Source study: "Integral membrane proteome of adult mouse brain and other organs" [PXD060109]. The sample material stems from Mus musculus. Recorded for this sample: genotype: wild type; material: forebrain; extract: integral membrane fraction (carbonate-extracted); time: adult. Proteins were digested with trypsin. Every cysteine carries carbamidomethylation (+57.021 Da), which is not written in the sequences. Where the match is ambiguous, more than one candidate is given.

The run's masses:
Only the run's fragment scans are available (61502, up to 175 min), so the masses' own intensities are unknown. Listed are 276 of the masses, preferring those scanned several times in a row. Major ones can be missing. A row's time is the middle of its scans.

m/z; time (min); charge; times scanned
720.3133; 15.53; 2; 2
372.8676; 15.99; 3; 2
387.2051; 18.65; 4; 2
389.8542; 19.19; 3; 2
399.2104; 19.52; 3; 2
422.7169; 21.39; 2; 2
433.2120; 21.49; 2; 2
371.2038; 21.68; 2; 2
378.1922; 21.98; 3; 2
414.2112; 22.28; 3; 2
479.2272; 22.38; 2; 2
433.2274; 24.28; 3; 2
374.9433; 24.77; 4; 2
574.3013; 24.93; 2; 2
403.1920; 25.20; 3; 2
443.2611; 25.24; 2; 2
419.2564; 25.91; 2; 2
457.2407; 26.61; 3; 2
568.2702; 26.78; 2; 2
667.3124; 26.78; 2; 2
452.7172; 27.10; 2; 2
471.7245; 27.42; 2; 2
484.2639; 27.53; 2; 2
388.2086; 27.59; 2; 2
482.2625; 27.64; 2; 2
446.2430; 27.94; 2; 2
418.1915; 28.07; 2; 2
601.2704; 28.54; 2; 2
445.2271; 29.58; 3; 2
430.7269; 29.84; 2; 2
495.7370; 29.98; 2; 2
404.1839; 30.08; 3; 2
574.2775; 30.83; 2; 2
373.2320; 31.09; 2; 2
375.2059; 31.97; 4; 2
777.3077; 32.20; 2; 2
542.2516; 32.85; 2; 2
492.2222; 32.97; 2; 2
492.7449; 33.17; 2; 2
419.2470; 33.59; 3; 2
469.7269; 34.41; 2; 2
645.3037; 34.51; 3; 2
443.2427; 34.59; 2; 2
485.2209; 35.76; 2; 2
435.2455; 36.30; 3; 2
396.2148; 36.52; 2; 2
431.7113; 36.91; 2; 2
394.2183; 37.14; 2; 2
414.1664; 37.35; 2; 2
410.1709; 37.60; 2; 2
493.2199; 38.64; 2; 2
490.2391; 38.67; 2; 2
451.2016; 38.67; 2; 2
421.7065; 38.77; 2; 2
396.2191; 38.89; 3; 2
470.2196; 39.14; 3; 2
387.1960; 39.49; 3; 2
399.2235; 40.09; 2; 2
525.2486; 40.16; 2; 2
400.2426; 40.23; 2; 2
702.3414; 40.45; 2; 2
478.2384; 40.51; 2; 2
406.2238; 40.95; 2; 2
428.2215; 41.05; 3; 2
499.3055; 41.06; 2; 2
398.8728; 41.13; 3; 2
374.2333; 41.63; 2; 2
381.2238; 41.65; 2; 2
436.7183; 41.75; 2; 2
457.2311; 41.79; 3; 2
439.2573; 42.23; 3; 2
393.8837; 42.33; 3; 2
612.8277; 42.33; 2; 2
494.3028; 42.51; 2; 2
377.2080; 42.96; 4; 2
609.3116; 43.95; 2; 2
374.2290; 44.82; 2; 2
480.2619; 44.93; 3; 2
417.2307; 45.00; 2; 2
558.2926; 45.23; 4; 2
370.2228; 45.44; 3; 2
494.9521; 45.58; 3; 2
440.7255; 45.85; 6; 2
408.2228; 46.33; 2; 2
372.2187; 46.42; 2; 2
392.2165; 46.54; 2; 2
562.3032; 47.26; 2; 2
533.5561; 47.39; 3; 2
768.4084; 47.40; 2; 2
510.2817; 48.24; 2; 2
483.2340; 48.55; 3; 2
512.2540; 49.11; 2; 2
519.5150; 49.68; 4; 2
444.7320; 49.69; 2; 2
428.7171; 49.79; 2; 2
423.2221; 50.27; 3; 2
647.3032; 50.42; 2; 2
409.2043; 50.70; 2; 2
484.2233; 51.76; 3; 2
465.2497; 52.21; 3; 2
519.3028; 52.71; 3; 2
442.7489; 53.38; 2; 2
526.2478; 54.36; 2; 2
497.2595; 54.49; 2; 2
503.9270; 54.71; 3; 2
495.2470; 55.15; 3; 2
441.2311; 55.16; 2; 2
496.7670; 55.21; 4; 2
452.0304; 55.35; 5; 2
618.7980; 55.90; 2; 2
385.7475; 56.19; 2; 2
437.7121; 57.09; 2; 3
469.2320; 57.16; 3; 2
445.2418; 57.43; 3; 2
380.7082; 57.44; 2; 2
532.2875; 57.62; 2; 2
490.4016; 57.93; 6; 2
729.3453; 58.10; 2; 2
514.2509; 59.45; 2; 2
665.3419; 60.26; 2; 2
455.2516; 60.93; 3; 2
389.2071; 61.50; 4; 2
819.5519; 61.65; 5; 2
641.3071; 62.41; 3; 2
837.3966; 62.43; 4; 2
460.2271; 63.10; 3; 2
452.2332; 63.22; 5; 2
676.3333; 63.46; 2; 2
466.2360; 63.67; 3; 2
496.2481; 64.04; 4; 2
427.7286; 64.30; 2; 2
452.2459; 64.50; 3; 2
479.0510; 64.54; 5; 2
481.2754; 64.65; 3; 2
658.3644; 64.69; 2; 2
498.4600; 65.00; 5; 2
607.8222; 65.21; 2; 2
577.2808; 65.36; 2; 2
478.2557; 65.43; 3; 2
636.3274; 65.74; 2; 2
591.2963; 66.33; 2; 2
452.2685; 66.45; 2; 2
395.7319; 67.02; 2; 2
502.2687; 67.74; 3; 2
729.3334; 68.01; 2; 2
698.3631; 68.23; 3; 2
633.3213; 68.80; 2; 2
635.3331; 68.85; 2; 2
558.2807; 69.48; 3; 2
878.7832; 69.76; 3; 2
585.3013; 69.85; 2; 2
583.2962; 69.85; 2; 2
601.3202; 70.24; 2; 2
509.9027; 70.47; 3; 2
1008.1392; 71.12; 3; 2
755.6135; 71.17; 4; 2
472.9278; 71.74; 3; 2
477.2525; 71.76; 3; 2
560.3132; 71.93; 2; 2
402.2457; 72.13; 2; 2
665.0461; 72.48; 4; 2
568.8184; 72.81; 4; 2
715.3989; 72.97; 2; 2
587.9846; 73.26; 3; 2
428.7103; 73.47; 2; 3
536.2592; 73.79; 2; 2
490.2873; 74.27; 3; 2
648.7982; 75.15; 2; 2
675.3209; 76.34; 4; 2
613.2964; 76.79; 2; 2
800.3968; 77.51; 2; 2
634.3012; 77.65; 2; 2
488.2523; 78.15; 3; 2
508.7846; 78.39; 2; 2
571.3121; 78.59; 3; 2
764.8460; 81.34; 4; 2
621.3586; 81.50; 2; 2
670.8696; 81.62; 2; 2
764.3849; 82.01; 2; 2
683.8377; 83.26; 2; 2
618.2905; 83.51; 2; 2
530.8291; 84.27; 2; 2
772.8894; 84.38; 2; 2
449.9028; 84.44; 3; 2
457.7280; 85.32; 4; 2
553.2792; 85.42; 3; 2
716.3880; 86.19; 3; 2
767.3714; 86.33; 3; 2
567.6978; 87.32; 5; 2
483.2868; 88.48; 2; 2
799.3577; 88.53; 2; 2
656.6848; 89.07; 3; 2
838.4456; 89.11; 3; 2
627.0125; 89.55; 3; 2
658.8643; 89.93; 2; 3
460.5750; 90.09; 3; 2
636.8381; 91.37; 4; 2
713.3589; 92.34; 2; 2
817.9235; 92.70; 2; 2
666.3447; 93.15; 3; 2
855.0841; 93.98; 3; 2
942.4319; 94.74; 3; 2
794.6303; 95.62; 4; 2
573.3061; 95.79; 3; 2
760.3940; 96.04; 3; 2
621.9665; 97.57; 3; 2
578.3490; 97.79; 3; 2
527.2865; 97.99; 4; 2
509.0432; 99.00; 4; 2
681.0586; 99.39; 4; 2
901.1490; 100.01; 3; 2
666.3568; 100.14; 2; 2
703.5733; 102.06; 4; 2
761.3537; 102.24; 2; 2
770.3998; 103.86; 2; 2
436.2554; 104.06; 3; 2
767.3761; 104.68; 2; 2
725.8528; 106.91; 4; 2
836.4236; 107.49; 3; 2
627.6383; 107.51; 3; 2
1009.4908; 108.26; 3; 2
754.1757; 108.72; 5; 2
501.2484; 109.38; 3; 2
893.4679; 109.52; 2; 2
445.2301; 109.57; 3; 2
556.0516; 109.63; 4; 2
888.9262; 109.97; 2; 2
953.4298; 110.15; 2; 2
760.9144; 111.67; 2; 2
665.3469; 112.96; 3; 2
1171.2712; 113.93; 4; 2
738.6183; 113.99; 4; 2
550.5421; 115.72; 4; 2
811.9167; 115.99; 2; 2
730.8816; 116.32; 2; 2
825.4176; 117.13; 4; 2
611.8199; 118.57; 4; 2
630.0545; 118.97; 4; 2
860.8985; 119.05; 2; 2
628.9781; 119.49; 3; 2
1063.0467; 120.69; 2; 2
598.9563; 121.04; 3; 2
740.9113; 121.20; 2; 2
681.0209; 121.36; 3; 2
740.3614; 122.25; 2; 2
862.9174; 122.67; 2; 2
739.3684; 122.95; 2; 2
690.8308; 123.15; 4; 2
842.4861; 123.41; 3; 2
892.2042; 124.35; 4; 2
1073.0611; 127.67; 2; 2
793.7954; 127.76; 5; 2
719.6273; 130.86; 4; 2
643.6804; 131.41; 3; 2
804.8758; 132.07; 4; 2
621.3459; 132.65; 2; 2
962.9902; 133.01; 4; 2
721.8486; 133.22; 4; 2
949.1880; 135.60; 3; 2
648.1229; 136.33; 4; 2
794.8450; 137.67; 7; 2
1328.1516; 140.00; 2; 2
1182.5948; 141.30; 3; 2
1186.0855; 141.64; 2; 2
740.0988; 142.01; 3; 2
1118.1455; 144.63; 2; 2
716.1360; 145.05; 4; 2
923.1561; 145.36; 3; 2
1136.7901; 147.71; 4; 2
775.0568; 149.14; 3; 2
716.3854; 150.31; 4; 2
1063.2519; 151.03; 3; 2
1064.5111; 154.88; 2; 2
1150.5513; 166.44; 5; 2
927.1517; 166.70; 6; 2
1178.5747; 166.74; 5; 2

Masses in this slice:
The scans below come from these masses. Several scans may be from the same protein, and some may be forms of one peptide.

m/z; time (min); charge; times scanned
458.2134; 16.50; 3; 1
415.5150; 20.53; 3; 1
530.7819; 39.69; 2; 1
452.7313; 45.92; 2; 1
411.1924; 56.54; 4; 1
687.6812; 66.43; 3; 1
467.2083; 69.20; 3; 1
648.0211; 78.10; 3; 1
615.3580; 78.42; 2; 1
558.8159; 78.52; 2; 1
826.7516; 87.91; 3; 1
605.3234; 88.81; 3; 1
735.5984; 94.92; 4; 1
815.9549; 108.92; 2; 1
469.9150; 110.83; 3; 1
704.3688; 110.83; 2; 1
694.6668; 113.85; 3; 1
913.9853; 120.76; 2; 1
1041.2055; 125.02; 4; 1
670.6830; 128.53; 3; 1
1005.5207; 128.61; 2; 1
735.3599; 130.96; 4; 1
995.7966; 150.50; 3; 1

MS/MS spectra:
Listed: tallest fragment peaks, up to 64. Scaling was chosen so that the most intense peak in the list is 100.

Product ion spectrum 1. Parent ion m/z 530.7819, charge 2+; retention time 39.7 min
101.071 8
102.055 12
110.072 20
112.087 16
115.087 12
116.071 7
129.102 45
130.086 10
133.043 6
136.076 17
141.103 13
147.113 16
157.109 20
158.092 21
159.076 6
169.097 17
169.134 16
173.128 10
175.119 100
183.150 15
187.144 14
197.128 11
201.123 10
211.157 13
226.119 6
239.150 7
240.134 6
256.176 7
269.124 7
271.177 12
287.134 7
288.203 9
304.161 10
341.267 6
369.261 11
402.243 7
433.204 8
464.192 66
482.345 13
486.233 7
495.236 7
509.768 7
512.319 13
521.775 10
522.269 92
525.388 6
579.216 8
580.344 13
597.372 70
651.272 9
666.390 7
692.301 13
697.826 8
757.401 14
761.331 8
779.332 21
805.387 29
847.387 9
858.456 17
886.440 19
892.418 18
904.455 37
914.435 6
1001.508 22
Assignments:
175.119  y1 +R
304.161  y2 +E
464.192  y3 +C
579.216  y4 +D
692.301  y5 +L
805.387  y6 +I
904.455  y7 +V
256.176  b2 +RV
369.261  b3 +I
482.345  b4 +L
597.372  b5 +D
757.401  b6 +C
886.440  b7 +E
157.109  y1-H2O
158.092  y1-NH3
287.134  y2-NH3
239.150  b2-NH3
580.344  b5-NH3
341.267  a3
521.775  precursor-H2O^2
522.269  precursor-NH3^2
102.055  E immonium
112.087  R-NH3 immonium
133.043  C(cam) immonium
Peptide: RVILDCER
Match confidence: 99%
From: Glutamate receptor 2 (Gria2, P23819)

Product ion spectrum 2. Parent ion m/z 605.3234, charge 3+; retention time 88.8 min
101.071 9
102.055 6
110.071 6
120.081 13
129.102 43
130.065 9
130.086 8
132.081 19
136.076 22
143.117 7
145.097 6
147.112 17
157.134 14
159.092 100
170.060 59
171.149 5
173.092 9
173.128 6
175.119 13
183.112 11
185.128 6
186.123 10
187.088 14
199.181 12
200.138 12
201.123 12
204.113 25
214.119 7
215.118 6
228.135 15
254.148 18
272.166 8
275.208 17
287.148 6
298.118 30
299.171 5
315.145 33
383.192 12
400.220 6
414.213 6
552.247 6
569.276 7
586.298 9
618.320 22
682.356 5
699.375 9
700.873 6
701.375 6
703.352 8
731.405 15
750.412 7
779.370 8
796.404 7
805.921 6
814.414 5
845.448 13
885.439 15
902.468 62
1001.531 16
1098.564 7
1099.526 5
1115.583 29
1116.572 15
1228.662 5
Assignments:
147.112  y1 +K
275.208  y2 +K
618.320  y5 +NND
731.405  y6 +I
845.448  y7 +N
902.468  y8 +G
1001.531  y9 +V
1115.583  y10 +N
1228.662  y11 +I
700.873  y13^2 +TA
750.412  y14^2 +V
315.145  b2 +WQ
414.213  b3 +V
586.298  b5 +TA
699.375  b6 +I
129.102  y1-H2O
130.086  y1-NH3
885.439  y8-NH3
805.921  y15-NH3^2
298.118  b2-NH3
569.276  b5-NH3
682.356  b6-NH3
796.404  b7-NH3
287.148  a2
145.097  internal TA-CO
157.134  internal AI-CO
173.092  internal TA
173.128  internal VT-CO
183.112  internal VT-H2O
185.128  internal AI
186.123  internal NV-CO
200.138  internal QV-CO
201.123  internal VT
214.119  internal NV
228.135  internal QV
299.171  internal AIN
400.220  internal QVTA
101.071  Q immonium
159.092  W immonium
701.375  y13^2 M+1
Peptide: WQVTAINVGNINNDKK
Match confidence: 99%
From: Glutamate receptor 2 (Gria2, P23819)

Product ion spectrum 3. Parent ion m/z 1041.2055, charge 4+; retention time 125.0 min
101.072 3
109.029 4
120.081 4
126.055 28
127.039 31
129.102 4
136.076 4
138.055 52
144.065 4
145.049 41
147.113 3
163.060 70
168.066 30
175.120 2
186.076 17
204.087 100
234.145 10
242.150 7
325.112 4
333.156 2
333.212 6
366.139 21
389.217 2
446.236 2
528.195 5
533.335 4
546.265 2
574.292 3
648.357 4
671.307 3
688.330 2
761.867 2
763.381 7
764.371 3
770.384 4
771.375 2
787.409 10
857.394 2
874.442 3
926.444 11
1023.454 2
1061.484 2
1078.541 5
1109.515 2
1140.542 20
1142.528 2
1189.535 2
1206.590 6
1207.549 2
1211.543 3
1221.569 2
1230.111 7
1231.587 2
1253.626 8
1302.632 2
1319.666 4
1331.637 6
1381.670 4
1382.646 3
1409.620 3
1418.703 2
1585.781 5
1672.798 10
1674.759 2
Assignments:
147.113  y1 +K
234.145  y2 +S
333.212  y3 +V
533.335  y5 +SL
648.357  y6 +D
763.381  y7 +D
926.444  y8 +Y
1140.542  y10 +VD
1253.626  y11 +I
1381.670  y12 +Q
1585.781  y14 +GF
1672.798  y15 +S
1109.515  y21^2
242.150  b2 +IQ
389.217  b3 +F
446.236  b4 +G
574.292  b6 +GA
688.330  b7 +N
787.409  b8 +V
874.442  b9 +S
1078.541  b11 +GF
1206.590  b12 +Q
1319.666  b13 +I
129.102  y1-H2O
1023.454  y9-H2O
671.307  b7-NH3
770.384  b8-NH3
1061.484  b11-NH3
1302.632  b13-NH3
138.055  HexNAc fragment
144.065  HexNAc fragment
168.066  HexNAc-2H2O
186.076  HexNAc-H2O
204.087  HexNAc
366.139  HexHexNAc
528.195  Hex2HexNAc
1230.111  Y0^2
1331.637  Y1^2
333.156  internal QFG
101.072  Q immonium
120.081  F immonium
136.076  Y immonium
Peptide: IQFGGAN[Glycan:HexNAc2Hex8]VSGFQIVDYDDSLVSK
Match confidence: 90%
From: Glutamate receptor 2 (Gria2, P23819)

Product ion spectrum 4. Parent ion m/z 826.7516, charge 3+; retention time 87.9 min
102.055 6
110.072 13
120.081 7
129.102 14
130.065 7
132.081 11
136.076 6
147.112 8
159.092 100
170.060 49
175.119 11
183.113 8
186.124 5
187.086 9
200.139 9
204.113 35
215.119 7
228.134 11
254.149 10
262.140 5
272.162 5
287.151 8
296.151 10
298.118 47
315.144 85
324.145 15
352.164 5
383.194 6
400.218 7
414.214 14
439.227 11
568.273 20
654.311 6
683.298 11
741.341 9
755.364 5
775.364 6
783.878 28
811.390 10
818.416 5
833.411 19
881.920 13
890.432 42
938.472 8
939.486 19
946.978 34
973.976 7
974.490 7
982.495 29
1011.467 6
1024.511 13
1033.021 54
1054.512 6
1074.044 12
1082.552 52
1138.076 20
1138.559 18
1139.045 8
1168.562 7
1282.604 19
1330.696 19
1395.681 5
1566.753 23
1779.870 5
Against scan 2, this peptide measures about 664.28 Da heavier. Recurring here: scan 2's b2 and b3. Moved by the same mass: scan 2's y1 to 811.390 (y6 here), y2 to 939.486 (y7 here), y5 to 1282.604 (y10 here), y6 to 1395.681 (y11 here), y8 to 1566.753 (y13 here).
Assignments:
175.119  y1 +R
439.227  y3 +TY
568.273  y4 +E
683.298  y5 +D
811.390  y6 +K
939.486  y7 +K
1054.512  y8 +D
1168.562  y9 +N
1282.604  y10 +N
1395.681  y11 +I
755.364  y12^2 +N
1566.753  y13 +G
783.878  y13^2
833.411  y14^2 +V
1779.870  y15 +N
890.432  y15^2
946.978  y16^2 +I
982.495  y17^2 +A
1033.021  y18^2 +T
1082.552  y19^2 +V
315.144  b2 +WQ
414.214  b3 +V
775.364  y13-NH3^2
881.920  y15-NH3^2
938.472  y16-NH3^2
973.976  y17-NH3^2
1024.511  y18-NH3^2
1074.044  y19-NH3^2
1138.076  y20-NH3^2
298.118  b2-NH3
287.151  a2
200.139  internal QV-CO
228.134  internal QV
254.149  internal VTA-H2O
272.162  internal VTA
400.218  internal QVTA
102.055  E immonium
136.076  Y immonium
159.092  W immonium
Peptide: WQVTAINVGNINNDKKDETYR
Match confidence: 99%
From: Glutamate receptor 2 (Gria2, P23819)

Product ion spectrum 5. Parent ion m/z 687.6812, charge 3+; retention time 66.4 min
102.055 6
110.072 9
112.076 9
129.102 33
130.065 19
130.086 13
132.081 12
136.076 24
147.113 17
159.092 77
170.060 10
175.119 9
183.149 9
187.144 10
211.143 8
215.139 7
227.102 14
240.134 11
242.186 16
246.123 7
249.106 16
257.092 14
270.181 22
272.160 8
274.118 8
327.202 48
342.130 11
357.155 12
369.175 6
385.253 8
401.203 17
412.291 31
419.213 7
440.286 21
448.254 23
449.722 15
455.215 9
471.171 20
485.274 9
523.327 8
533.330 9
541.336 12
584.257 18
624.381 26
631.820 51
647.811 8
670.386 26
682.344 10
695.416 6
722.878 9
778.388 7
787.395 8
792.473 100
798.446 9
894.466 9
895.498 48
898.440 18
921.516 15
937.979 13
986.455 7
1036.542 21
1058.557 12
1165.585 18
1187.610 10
Assignments:
147.113  y1 +K
533.330  y5
670.386  y6 +H
798.446  y8 +GA
895.498  y9 +P
448.254  y9^2
1058.557  y10 +Y
1187.610  y11 +E
722.878  y13^2 +EK
787.395  y14^2 +E
894.466  y16^2 +TL
937.979  y17^2 +S
274.118  b2 +WS
129.102  y1-H2O
130.086  y1-NH3
242.186  y2-H2O
778.388  y14-H2O^2
357.155  b3-H2O
986.455  b8-NH3
246.123  a2
102.055  E immonium
110.072  H immonium
136.076  Y immonium
159.092  W immonium
Peptide: WSTLEEKEYPGAHTATIK
Match confidence: 99%
From: Glutamate receptor 2 (Gria2, P23819)
Likely co-fragmented peptide: LPEDEPAPAAPLR/2 at m/z 688.36, with y1 175.119, b2 211.143, y3 385.253, b4 455.215, b5 584.257, y6 624.381, y7 695.416, y8 792.473, y9 921.516, y10 1036.542, y11 1165.585

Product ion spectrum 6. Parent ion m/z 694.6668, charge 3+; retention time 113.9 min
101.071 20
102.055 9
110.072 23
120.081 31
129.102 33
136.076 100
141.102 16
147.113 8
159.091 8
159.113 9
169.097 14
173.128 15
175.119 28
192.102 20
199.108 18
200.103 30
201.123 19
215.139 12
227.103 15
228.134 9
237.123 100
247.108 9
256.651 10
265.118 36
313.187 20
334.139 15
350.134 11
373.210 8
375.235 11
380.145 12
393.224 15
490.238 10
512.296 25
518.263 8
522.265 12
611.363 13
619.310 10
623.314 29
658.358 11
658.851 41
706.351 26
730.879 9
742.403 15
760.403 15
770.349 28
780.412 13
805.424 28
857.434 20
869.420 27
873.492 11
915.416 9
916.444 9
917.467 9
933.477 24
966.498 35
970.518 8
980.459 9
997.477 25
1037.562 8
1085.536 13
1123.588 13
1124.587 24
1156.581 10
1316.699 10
Assignments:
175.119  y1 +R
393.224  y3 +AF
522.265  y4 +E
623.314  y5 +T
770.349  y6 +M[Oxidation]
869.420  y7 +V
997.477  y8 +Q
265.118  b2 +YT
915.416  b8
706.351  y6-CH4SO
805.424  y7-CH4SO
933.477  y8-CH4SO
980.459  y8-NH3
490.238  y8-H2O^2
247.108  b2-H2O
334.139  b3-H2O
518.263  b5-H2O
619.310  b6-H2O
237.123  a2
215.139  internal LT
228.134  internal VQ
350.134  internal YDA
373.210  internal TSAL
380.145  internal TYD
101.071  Q immonium
102.055  E immonium
120.081  F immonium
136.076  Y immonium
Peptide: YTSALTYDAVQVM[Oxidation]TEAFR
Match confidence: 99%
From: Glutamate receptor 2 (Gria2, P23819)
Likely co-fragmented peptide: APEPNNHTEYASIETGKVPRPEDTLTYADLDMVHLSR/6 at m/z 695.34, with b2 169.097, y3 375.235, y4 512.296, y5 611.363, y6 742.403, y7 857.434, y8 970.518, y9 1085.536, y10 1156.581

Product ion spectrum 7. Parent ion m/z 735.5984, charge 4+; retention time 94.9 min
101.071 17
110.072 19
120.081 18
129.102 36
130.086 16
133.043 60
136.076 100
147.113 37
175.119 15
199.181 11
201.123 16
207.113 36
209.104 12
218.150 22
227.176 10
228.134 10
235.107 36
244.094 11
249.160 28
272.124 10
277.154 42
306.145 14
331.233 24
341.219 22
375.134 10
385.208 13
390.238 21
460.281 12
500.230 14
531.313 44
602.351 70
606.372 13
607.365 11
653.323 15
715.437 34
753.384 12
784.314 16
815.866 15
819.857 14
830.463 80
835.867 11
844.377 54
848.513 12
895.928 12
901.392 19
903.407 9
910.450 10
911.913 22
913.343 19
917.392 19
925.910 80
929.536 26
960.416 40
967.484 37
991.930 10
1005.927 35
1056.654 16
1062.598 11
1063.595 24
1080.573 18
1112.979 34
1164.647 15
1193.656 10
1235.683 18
Assignments:
147.113  y1 +K
218.150  y2 +A
331.233  y3 +I
460.281  y4 +E
531.313  y5 +A
602.351  y6 +A
715.437  y7 +L
830.463  y8 +D
929.536  y9 +V
753.384  b6
815.866  b13^2
844.377  b14^2 +G
925.910  b15^2 +Y
1005.927  b16^2 +C
1112.979  b18^2 +VD
129.102  y1-H2O
130.086  y1-NH3
201.123  y2-NH3
835.867  b14-NH3^2
917.392  b15-NH3^2
244.094  internal NE
272.124  internal AAE
375.134  internal CVD
385.208  internal LAAE
110.072  H immonium
133.043  C(cam) immonium
136.076  Y immonium
Peptide: KNHEMLEGNERYEGYCVDLAAEIAK
Match confidence: 99%
From: Glutamate receptor 2 (Gria2, P23819)

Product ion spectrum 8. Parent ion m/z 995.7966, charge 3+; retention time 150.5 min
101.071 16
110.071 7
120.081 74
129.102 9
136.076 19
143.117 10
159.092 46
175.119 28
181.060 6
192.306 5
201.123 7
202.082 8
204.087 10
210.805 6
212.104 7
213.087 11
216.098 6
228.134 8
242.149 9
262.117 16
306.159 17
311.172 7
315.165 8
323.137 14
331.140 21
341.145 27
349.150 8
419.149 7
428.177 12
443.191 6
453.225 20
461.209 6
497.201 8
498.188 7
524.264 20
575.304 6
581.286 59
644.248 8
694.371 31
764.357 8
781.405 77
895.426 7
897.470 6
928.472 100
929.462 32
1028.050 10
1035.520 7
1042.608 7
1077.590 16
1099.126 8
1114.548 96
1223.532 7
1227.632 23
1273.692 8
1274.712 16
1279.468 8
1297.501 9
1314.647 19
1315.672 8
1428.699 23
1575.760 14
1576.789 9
Assignments:
175.119  y1 +R
306.159  y2 +M
453.225  y3 +F
524.264  y4 +A
581.286  y5 +G
694.371  y6 +L
781.405  y7 +S
928.472  y8 +F
1114.548  y9 +W
1227.632  y10 +L
1314.647  y11 +S
1428.699  y12 +N
1575.760  y13 +F
1297.501  b12
213.087  b2-H2O
341.145  b3-H2O
428.177  b4-H2O
644.248  b6-H2O
201.123  internal SL
202.082  internal NS
216.098  internal QS
242.149  internal LGA
262.117  internal FN
315.165  internal NSL
331.140  internal FNS-H2O
349.150  internal FNS
101.071  Q immonium
120.081  F immonium
159.092  W immonium
Peptide: ETQSSESTNEFGIFNSLWFSLGAFMR
Match confidence: 99%
From: a variant or close relative of Glutamate receptor 2 (Gria2, P23819)

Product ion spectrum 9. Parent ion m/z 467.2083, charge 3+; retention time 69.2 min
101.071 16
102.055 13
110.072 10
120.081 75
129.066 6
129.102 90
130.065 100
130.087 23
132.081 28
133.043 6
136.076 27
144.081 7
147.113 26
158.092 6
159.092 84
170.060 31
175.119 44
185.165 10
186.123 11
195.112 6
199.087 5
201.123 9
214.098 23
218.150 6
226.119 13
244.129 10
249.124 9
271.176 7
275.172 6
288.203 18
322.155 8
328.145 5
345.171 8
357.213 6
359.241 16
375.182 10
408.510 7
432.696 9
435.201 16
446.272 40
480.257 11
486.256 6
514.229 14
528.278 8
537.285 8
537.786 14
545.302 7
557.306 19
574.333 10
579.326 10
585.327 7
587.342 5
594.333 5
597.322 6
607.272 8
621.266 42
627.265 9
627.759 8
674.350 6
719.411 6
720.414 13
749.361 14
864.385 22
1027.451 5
Assignments:
147.113  y1 +K
218.150  y2 +A
275.172  y3 +G
435.201  y4 +C
621.266  y6 +GE
749.361  y7 +K
375.182  y7^2
864.385  y8 +D
432.696  y8^2
1027.451  y9 +Y
514.229  y9^2
607.272  y10^2 +W
129.102  y1-H2O
130.087  y1-NH3
201.123  y2-NH3
345.171  a2
102.055  E immonium
133.043  C(cam) immonium
136.076  Y immonium
159.092  W immonium
Peptide: WWYDKGECGAK
Match confidence: 99%
From: a variant or close relative of Glutamate receptor 2 (Gria2, P23819)

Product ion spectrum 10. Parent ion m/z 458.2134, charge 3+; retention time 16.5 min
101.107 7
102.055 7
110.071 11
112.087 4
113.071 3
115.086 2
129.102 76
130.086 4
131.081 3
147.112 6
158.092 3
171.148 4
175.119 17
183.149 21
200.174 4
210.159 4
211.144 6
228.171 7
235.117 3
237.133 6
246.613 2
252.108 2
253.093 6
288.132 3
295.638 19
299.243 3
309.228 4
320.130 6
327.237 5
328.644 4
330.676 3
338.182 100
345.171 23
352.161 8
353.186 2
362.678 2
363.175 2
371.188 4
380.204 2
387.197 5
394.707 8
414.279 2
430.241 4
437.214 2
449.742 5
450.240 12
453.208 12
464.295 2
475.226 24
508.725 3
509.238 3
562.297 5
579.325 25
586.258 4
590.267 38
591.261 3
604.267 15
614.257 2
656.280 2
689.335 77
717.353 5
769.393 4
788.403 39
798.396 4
Assignments:
175.119  y1 +R
475.226  y4 +GNE
604.267  y5 +E
717.353  y6 +L
380.204  b3 +KNH
656.280  b5 +EM[Oxidation]
328.644  b5^2
158.092  y1-NH3
586.258  y5-H2O
614.257  y10-NH3^2
113.071  b2-H2O^2
363.175  b3-NH3
246.613  b4-NH3^2
320.130  b5-NH3^2
101.107  a1
102.055  E immonium
110.071  H immonium
112.087  R-NH3 immonium
Peptide: KNHEM[Oxidation]LEGNER
Match confidence: 99%
From: Glutamate receptor 2 (Gria2, P23819)
Likely co-fragmented peptide: KVVHDYR/2 at m/z 458.75, with b2 228.171, b3 327.237, y2 338.182, y3 453.208, b4 464.295, b5 579.325, y4 590.267, y5 689.335, y6 788.403

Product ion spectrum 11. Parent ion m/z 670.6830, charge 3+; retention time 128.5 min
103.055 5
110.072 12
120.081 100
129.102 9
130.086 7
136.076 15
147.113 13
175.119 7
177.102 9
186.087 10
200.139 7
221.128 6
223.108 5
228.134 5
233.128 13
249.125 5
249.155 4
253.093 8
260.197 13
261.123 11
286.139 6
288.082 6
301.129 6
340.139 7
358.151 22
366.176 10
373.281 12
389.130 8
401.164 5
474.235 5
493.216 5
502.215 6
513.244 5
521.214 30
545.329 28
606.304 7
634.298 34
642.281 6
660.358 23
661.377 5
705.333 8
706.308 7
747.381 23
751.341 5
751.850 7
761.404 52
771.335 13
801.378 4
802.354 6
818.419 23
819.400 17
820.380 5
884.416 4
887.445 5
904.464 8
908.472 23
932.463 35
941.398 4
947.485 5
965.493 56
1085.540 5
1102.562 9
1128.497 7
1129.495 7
Assignments:
147.113  y1 +K
260.197  y2 +L
373.281  y3 +L
545.329  y5 +GD
660.358  y6 +D
761.404  y7 +T
908.472  y8 +F
965.493  y9 +G
358.151  b3 +GYH
521.214  b4 +Y
634.298  b5 +I
747.381  b6 +I
818.419  b7 +A
932.463  b8 +N
1102.562  b10 +LG
129.102  y1-H2O
130.086  y1-NH3
947.485  y9-H2O
340.139  b3-H2O
1085.540  b10-NH3
493.216  a4
606.304  a5
904.464  a8
186.087  internal AN
200.139  internal NL-CO
221.128  internal FT-CO
228.134  internal NL
249.125  internal FT
286.139  internal GDL
288.082  internal DGD
301.129  internal YH
389.130  internal TDGD
401.164  internal DGDL
110.072  H immonium
120.081  F immonium
136.076  Y immonium
Peptide: GYHYIIANLGFTDGDLLK
Match confidence: 99%
From: Glutamate receptor 2 (Gria2, P23819)
Likely co-fragmented peptide: DHLFEESTFAPYIDELSDEQHR/4 at m/z 670.31, with y1 175.119, b2 253.093, b3 366.176, b4 513.244, b6 771.335, y7 884.416, y9 1128.497

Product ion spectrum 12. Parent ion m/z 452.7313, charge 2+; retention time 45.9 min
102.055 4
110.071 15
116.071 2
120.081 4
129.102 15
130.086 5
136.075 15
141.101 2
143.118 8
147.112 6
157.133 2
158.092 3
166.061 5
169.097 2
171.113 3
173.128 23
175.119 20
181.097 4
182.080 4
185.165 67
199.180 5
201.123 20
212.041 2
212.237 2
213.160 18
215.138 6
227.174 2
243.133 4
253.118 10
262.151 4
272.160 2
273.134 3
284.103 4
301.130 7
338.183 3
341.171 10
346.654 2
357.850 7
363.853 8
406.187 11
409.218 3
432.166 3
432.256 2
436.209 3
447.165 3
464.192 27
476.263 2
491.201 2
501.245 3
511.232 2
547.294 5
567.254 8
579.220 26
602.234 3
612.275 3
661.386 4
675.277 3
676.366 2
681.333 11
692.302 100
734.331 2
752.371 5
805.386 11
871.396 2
Compared with scan 1, this peptide measures about 156.10 Da lighter. Shared peaks include that scan's y1, y3, y4, y5 and y6. Shifted by that mass: scan 1's b3 to 213.160 (b2 here).
Assignments:
175.119  y1 +R
464.192  y3 +CE
579.220  y4 +D
692.302  y5 +L
346.654  y5^2
805.386  y6 +I
213.160  b2 +VI
158.092  y1-NH3
447.165  y3-NH3
675.277  y5-NH3
185.165  a2
199.180  internal IL-CO
227.174  internal IL
102.055  E immonium
Peptide: VILDCER
Match confidence: 99%
From: Glutamate receptor 2 (Gria2, P23819)

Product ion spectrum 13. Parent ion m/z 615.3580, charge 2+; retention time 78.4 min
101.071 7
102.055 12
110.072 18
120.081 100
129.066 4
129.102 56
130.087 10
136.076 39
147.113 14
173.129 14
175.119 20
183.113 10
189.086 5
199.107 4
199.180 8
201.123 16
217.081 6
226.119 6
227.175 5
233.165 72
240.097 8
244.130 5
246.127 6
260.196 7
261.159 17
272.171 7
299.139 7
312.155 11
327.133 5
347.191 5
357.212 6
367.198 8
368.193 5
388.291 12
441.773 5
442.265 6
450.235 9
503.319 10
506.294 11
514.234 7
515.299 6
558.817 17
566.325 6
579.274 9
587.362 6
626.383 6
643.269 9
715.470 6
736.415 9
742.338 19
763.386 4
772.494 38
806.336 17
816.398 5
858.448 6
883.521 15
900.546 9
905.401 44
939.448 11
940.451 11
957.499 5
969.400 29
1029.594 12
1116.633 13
Assignments:
147.113  y1 +K
260.196  y2 +L
388.291  y3 +K
503.319  y4 +D
715.470  y6 +VL
772.494  y7 +G
900.546  y8 +Q
1029.594  y9 +E
515.299  y9^2
1116.633  y10 +S
558.817  y10^2
201.123  b2 +LS
129.102  y1-H2O
130.087  y1-NH3
883.521  y8-NH3
441.773  y8-H2O^2
442.265  y8-NH3^2
506.294  y9-H2O^2
183.113  b2-H2O
312.155  b3-H2O
173.129  a2
357.212  internal LDK
101.071  Q immonium
102.055  E immonium
Peptide: LSEQGVLDKLK
Match confidence: 99%
From: a variant or close relative of Glutamate receptor 2 (Gria2, P23819)
Likely co-fragmented peptide: FLYYEM[Oxidation]GYK/2 at m/z 615.28, with b2 261.159, y3 367.198, y4 514.234, y6 806.336, y7 969.400

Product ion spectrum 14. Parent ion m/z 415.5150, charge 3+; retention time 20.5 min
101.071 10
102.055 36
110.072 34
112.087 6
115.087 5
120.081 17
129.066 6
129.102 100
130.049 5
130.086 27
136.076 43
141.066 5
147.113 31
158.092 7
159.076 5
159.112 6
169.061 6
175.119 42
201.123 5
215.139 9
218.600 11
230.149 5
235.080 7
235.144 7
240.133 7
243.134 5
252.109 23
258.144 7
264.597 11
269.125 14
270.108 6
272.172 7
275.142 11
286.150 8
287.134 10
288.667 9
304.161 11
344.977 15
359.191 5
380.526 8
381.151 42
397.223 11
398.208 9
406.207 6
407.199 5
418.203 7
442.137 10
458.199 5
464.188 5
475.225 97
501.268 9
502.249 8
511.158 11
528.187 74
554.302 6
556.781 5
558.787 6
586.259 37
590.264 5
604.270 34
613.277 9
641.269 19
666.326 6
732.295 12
Relative to scan 10, this peptide measures about 128.10 Da lighter. Shared peaks include that scan's y1, y4 and y5. Moved by the same mass, divided by the ion's charge: that scan's b3 to 252.109 (b2 here), b5 to 528.187 (b4 here), b5^2 to 264.597 (b4^2 here).
Assignments:
175.119  y1 +R
304.161  y2 +E
418.203  y3 +N
475.225  y4 +G
604.270  y5 +E
252.109  b2 +NH
381.151  b3 +E
528.187  b4 +M[Oxidation]
264.597  b4^2
641.269  b5 +L
158.092  y1-NH3
286.150  y2-H2O
287.134  y2-NH3
458.199  y4-NH3
586.259  y5-H2O
235.080  b2-NH3
464.188  b4-CH4SO
511.158  b4-NH3
613.277  a5
215.139  internal LE-CO
243.134  internal LE
102.055  E immonium
110.072  H immonium
112.087  R-NH3 immonium
Peptide: NHEM[Oxidation]LEGNER
Match confidence: 99%
From: Glutamate receptor 2 (Gria2, P23819)

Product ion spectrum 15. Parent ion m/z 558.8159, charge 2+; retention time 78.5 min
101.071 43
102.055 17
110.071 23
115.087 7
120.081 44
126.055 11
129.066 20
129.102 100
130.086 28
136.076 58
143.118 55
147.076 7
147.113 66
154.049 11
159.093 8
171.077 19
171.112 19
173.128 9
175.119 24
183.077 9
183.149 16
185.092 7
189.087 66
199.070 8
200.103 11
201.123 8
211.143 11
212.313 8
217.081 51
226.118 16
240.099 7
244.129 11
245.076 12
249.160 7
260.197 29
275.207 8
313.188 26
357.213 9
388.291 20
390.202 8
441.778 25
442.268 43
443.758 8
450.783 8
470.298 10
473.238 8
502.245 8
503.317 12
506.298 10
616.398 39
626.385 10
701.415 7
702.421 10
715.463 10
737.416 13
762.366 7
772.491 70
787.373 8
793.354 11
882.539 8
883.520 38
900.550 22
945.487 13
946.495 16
Compared with scan 13, this peptide measures about 113.08 Da lighter. Shared peaks include scan 13's y1, y2, y3, y4, y6, y7 and y8.
Assignments:
147.113  y1 +K
260.197  y2 +L
388.291  y3 +K
503.317  y4 +D
616.398  y5 +L
715.463  y6 +V
772.491  y7 +G
900.550  y8 +Q
450.783  y8^2
217.081  b2 +SE
129.102  y1-H2O
130.086  y1-NH3
882.539  y8-H2O
883.520  y8-NH3
441.778  y8-H2O^2
442.268  y8-NH3^2
506.298  y9-H2O^2
199.070  b2-H2O
189.087  a2
244.129  internal DK
357.213  internal LDK
470.298  internal LDKL
101.071  Q immonium
102.055  E immonium
Peptide: SEQGVLDKLK
Match confidence: 99%
From: a variant or close relative of Glutamate receptor 2 (Gria2, P23819)

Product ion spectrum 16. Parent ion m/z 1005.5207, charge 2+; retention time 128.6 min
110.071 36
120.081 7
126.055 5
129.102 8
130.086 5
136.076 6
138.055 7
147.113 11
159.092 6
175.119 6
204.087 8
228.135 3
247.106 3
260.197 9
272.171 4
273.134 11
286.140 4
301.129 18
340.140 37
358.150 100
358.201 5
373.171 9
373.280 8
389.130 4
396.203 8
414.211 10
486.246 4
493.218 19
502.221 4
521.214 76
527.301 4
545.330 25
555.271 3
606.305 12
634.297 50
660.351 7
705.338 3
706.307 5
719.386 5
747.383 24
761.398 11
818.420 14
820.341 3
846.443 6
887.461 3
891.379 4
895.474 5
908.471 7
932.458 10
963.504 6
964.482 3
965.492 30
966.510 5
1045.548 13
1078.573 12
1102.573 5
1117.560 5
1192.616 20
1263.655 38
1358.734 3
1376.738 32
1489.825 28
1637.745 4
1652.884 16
The same neutral mass as scan 11, at another charge and at about the same time. Recurring here: scan 11's y1, y2, y3, y5, y6, y7, y8 and y9.
Assignments:
147.113  y1 +K
260.197  y2 +L
373.280  y3 +L
545.330  y5 +GD
660.351  y6 +D
761.398  y7 +T
908.471  y8 +F
965.492  y9 +G
1078.573  y10 +L
1192.616  y11 +N
1263.655  y12 +A
1376.738  y13 +I
1489.825  y14 +I
1652.884  y15 +Y
895.474  y16^2 +H
358.150  b3 +GYH
521.214  b4 +Y
634.297  b5 +I
747.383  b6 +I
818.420  b7 +A
932.458  b8 +N
1045.548  b9 +L
1102.573  b10 +G
1637.745  b15
129.102  y1-H2O
130.086  y1-NH3
1358.734  y13-H2O
340.140  b3-H2O
493.218  a4
606.305  a5
719.386  a6
228.135  internal NL
273.134  internal YH-CO
286.140  internal GDL
301.129  internal YH
389.130  internal TDGD
414.211  internal HYI
110.071  H immonium
120.081  F immonium
136.076  Y immonium
Peptide: GYHYIIANLGFTDGDLLK
Match confidence: 99%
From: Glutamate receptor 2 (Gria2, P23819)

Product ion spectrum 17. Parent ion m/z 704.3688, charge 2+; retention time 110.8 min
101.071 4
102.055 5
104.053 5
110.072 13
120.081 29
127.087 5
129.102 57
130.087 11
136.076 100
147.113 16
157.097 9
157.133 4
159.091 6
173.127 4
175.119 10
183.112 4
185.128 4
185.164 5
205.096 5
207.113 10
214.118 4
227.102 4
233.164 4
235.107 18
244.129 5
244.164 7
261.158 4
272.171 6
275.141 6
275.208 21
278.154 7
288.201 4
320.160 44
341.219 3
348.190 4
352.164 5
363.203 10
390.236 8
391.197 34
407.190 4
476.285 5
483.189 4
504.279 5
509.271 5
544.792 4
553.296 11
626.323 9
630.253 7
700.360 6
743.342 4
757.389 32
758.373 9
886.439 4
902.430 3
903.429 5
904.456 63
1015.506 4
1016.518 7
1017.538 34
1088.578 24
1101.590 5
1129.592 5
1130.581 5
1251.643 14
Assignments:
147.113  y1 +K
275.208  y2 +K
390.236  y3 +D
553.296  y4 +Y
700.360  y5 +F
757.389  y6 +G
904.456  y7 +F
1017.538  y8 +I
509.271  y8^2
1088.578  y9 +A
544.792  y9^2
1251.643  y10 +Y
626.323  y10^2
157.097  b2 +GV
320.160  b3 +Y
391.197  b4 +A
504.279  b5 +I
130.087  y1-NH3
886.439  y7-H2O
129.102  a2
363.203  a4
476.285  a5
157.133  internal AI-CO
185.128  internal AI
205.096  internal FG
207.113  internal YA-CO
233.164  internal IF-CO
235.107  internal YA
244.129  internal DK
261.158  internal IF
348.190  internal YAI
352.164  internal FGF
407.190  internal YDK
483.189  internal GFYD
120.081  F immonium
136.076  Y immonium
Peptide: GVYAIFGFYDKK
Match confidence: 99%
From: Glutamate receptor 2 (Gria2, P23819)

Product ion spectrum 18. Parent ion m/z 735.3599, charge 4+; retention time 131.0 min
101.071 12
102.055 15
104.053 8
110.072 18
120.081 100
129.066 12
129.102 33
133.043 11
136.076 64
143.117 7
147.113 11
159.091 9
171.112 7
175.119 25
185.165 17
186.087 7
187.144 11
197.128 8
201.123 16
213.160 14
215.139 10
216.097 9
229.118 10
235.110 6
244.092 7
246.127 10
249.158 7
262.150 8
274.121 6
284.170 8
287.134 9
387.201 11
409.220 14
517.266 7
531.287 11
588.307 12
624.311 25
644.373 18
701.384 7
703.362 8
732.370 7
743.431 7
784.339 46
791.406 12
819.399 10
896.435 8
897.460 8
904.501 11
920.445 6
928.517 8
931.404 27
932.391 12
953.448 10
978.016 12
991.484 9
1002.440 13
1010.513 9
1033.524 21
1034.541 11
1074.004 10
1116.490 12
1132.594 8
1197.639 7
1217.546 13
Assignments:
175.119  y1 +R
262.150  y2 +S
409.220  y3 +F
624.311  y5 +SQ
784.339  y6 +C
931.404  y7 +F
1002.440  y8 +A
1116.490  y9 +N
1217.546  y10 +T
953.448  y17^2
215.139  b2 +LT
791.406  b7
904.501  b8 +L
1033.524  b9 +E
517.266  b9^2
1132.594  b10 +V
197.128  b2-H2O
387.201  b7-H2O^2
187.144  a2
143.117  internal VA-CO
171.112  internal VA
186.087  internal AN
201.123  internal VT
216.097  internal TN
229.118  internal ID
235.110  internal SF
287.134  internal TNA
101.071  Q immonium
102.055  E immonium
110.072  H immonium
120.081  F immonium
133.043  C(cam) immonium
Peptide: LTPHIDNLEVANSFAVTNAFCSQFSR
Match confidence: 99%
From: Glutamate receptor 2 (Gria2, P23819)

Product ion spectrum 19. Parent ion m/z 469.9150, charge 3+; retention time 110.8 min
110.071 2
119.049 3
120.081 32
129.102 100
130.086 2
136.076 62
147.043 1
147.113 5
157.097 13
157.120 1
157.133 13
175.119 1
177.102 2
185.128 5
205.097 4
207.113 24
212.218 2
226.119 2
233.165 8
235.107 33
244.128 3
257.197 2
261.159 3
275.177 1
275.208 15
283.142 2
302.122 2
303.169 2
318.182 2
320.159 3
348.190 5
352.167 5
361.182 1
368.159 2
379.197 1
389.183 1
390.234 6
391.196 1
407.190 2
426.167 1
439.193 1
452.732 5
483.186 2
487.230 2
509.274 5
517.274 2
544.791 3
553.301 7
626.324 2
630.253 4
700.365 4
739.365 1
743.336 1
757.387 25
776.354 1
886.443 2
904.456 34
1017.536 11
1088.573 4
The same neutral mass as scan 17, at another charge and at about the same time. Recurring here: scan 17's y5, y6, y7, y8, y8^2, y9, y9^2 and y10^2.
Assignments:
147.113  y1 +K
275.208  y2 +K
390.234  y3 +D
553.301  y4 +Y
700.365  y5 +F
757.387  y6 +G
379.197  y6^2
904.456  y7 +F
452.732  y7^2
1017.536  y8 +I
509.274  y8^2
1088.573  y9 +A
544.791  y9^2
626.324  y10^2 +Y
157.097  b2 +GV
320.159  b3 +Y
391.196  b4 +A
130.086  y1-NH3
257.197  y2-H2O
886.443  y7-H2O
129.102  a2
157.133  internal AI-CO
177.102  internal FG-CO
185.128  internal AI
205.097  internal FG
207.113  internal YA-CO
233.165  internal IF-CO
235.107  internal YA
244.128  internal DK
261.159  internal IF
318.182  internal IFG
348.190  internal YAI
352.167  internal FGF
368.159  internal GFY
407.190  internal YDK
426.167  internal FYD
483.186  internal GFYD
120.081  F immonium
136.076  Y immonium
Peptide: GVYAIFGFYDKK
Match confidence: 99%
From: Glutamate receptor 2 (Gria2, P23819)

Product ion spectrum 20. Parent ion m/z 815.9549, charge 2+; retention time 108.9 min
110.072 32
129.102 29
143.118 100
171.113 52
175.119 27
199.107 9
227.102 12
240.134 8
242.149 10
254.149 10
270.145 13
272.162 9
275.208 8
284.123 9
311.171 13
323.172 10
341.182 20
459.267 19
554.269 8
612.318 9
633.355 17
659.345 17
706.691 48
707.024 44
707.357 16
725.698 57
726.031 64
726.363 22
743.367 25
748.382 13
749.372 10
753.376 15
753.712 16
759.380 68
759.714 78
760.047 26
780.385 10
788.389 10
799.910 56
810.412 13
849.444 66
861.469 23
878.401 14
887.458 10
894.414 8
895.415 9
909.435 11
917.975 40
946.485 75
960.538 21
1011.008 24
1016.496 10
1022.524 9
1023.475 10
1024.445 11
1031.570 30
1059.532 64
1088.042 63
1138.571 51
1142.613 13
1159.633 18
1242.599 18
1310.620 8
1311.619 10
Assignments:
275.208  y2 +KK
633.355  y6
748.382  y7 +D
861.469  y8 +L
960.538  y9 +V
1031.570  y10 +A
1159.633  y11 +Q
171.113  b2 +GL
129.102  y1-H2O
1142.613  y11-NH3
240.134  b3-H2O
341.182  b4-H2O
143.118  a2
Peptide: GLSTLQAVLDSAAEKK
Match confidence: 99%
From: Glutamate receptor 2 (Gria2, P23819)

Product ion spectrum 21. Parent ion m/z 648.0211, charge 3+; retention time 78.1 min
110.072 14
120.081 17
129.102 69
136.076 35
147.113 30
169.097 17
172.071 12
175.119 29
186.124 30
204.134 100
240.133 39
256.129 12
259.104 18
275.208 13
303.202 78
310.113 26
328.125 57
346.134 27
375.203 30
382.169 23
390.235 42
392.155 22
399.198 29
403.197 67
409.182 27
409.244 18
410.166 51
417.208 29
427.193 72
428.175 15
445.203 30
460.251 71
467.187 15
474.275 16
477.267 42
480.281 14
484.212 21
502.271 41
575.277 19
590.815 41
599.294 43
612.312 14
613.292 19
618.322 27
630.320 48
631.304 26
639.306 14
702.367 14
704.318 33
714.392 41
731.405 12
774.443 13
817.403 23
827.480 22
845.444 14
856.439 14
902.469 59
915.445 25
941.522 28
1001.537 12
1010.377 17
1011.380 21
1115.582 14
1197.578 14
Relative to scan 2, this peptide measures about 128.09 Da heavier. Recurring here: scan 2's y1, y2, y5, y6, y7, y8, y9 and y10. Moved by the same mass: scan 2's b5 to 714.392 (b6 here), b6 to 827.480 (b7 here).
Assignments:
147.113  y1 +K
275.208  y2 +K
390.235  y3 +D
618.322  y5 +NN
731.405  y6 +I
845.444  y7 +N
902.469  y8 +G
1001.537  y9 +V
1115.582  y10 +N
714.392  b6
827.480  b7 +I
941.522  b8 +N
129.102  y1-H2O
Peptide: KWQVTAINVGNINNDKK
Match confidence: 99%
From: Glutamate receptor 2 (Gria2, P23819)

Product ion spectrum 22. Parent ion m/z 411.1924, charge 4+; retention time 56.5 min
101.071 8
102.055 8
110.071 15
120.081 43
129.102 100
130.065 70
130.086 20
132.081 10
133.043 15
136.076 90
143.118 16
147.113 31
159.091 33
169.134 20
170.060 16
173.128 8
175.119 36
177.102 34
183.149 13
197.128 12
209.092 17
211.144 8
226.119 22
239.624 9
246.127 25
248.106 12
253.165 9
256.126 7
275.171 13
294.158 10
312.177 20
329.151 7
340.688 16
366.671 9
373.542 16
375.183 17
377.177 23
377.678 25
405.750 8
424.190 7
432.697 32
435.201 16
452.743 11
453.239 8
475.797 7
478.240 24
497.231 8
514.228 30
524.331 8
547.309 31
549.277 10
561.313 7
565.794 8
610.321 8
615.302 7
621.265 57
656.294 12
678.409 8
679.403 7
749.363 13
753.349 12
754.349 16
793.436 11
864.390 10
Compared with scan 9, the neutral mass is about 242.14 Da heavier. Recurring here: that scan's y3, y4, y6, y7, y7^2, y8, y8^2 and y9^2.
Assignments:
147.113  y1 +K
275.171  y3 +GA
435.201  y4 +C
621.265  y6 +GE
749.363  y7 +K
375.183  y7^2
864.390  y8 +D
432.697  y8^2
514.228  y9^2 +Y
615.302  b4
129.102  y1-H2O
130.086  y1-NH3
366.671  y7-NH3^2
226.119  b2-NH3
102.055  E immonium
133.043  C(cam) immonium
136.076  Y immonium
159.091  W immonium
Peptide: NKWWYDKGECGAK
Match confidence: 99%
From: a variant or close relative of Glutamate receptor 2 (Gria2, P23819)

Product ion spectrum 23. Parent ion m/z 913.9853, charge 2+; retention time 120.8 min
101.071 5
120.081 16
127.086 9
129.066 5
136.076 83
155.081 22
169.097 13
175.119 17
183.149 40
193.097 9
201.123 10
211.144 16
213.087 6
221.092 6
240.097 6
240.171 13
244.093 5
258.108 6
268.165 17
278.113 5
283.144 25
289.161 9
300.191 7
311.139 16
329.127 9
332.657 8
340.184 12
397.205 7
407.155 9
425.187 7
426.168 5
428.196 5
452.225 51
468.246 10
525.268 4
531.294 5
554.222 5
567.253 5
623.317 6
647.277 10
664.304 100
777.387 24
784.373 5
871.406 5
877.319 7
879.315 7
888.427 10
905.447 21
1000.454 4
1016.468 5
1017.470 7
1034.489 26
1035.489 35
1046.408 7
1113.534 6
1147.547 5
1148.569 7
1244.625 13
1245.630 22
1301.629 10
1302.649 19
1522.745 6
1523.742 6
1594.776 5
Assignments:
425.187  y3 +M[Oxidation]MK
784.373  y6 +PYV
871.406  y7 +S
1000.454  y8 +E
1113.534  y9 +L
201.123  b2 +TV
300.191  b3 +V
136.076  Y immonium
Peptide: TVVVTTILESPYVM[Oxidation]MK
Match confidence: 45%
Lower-ranked matches: TVVVTTILESPYVMM[Oxidation]K, 40%
From: Glutamate receptor 2 (Gria2, P23819)
Likely co-fragmented peptide: YFYDQCPAVAGYGPIEQLPDYNR/3 at m/z 912.75, with y1 175.119, y2 289.161, b2 311.139, y3 452.225, y4 567.253, y5 664.304, y6 777.387, b6 877.319, y7 905.447, y8 1034.489, y10 1244.625

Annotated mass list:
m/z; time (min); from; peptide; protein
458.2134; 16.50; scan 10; KNHEM[Oxidation]LEGNER; Gria2
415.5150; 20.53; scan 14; NHEM[Oxidation]LEGNER; Gria2
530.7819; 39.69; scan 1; RVILDCER; Gria2
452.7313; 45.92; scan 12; VILDCER; Gria2
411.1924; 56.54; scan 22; NKWWYDKGECGAK; a variant or close relative of Gria2
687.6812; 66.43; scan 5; WSTLEEKEYPGAHTATIK; Gria2
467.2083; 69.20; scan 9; WWYDKGECGAK; a variant or close relative of Gria2
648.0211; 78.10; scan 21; KWQVTAINVGNINNDKK; Gria2
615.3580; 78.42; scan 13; LSEQGVLDKLK; a variant or close relative of Gria2
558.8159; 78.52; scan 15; SEQGVLDKLK; a variant or close relative of Gria2
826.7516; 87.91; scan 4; WQVTAINVGNINNDKKDETYR; Gria2
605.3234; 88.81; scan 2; WQVTAINVGNINNDKK; Gria2
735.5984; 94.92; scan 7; KNHEMLEGNERYEGYCVDLAAEIAK; Gria2
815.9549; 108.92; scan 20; GLSTLQAVLDSAAEKK; Gria2
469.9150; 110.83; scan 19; GVYAIFGFYDKK; Gria2
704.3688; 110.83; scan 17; GVYAIFGFYDKK; Gria2
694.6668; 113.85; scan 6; YTSALTYDAVQVM[Oxidation]TEAFR; Gria2
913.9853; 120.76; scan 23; TVVVTTILESPYVM[Oxidation]MK (site uncertain); Gria2
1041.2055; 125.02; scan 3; IQFGGAN[Glycan:HexNAc2Hex8]VSGFQIVDYDDSLVSK; Gria2
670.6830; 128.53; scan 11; GYHYIIANLGFTDGDLLK; Gria2
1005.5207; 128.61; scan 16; GYHYIIANLGFTDGDLLK; Gria2
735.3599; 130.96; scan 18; LTPHIDNLEVANSFAVTNAFCSQFSR; Gria2
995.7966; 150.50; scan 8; ETQSSESTNEFGIFNSLWFSLGAFMR; a variant or close relative of Gria2

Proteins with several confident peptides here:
- Scans 1, 2, 3, 4, 5, 6, 7, 8, 9, 10, 11, 12, 13, 14, 15, 16, 17, 18, 19, 20, 21, 22 and 23: 21 peptides of Glutamate receptor 2 (Gria2, P23819) or of its close relatives.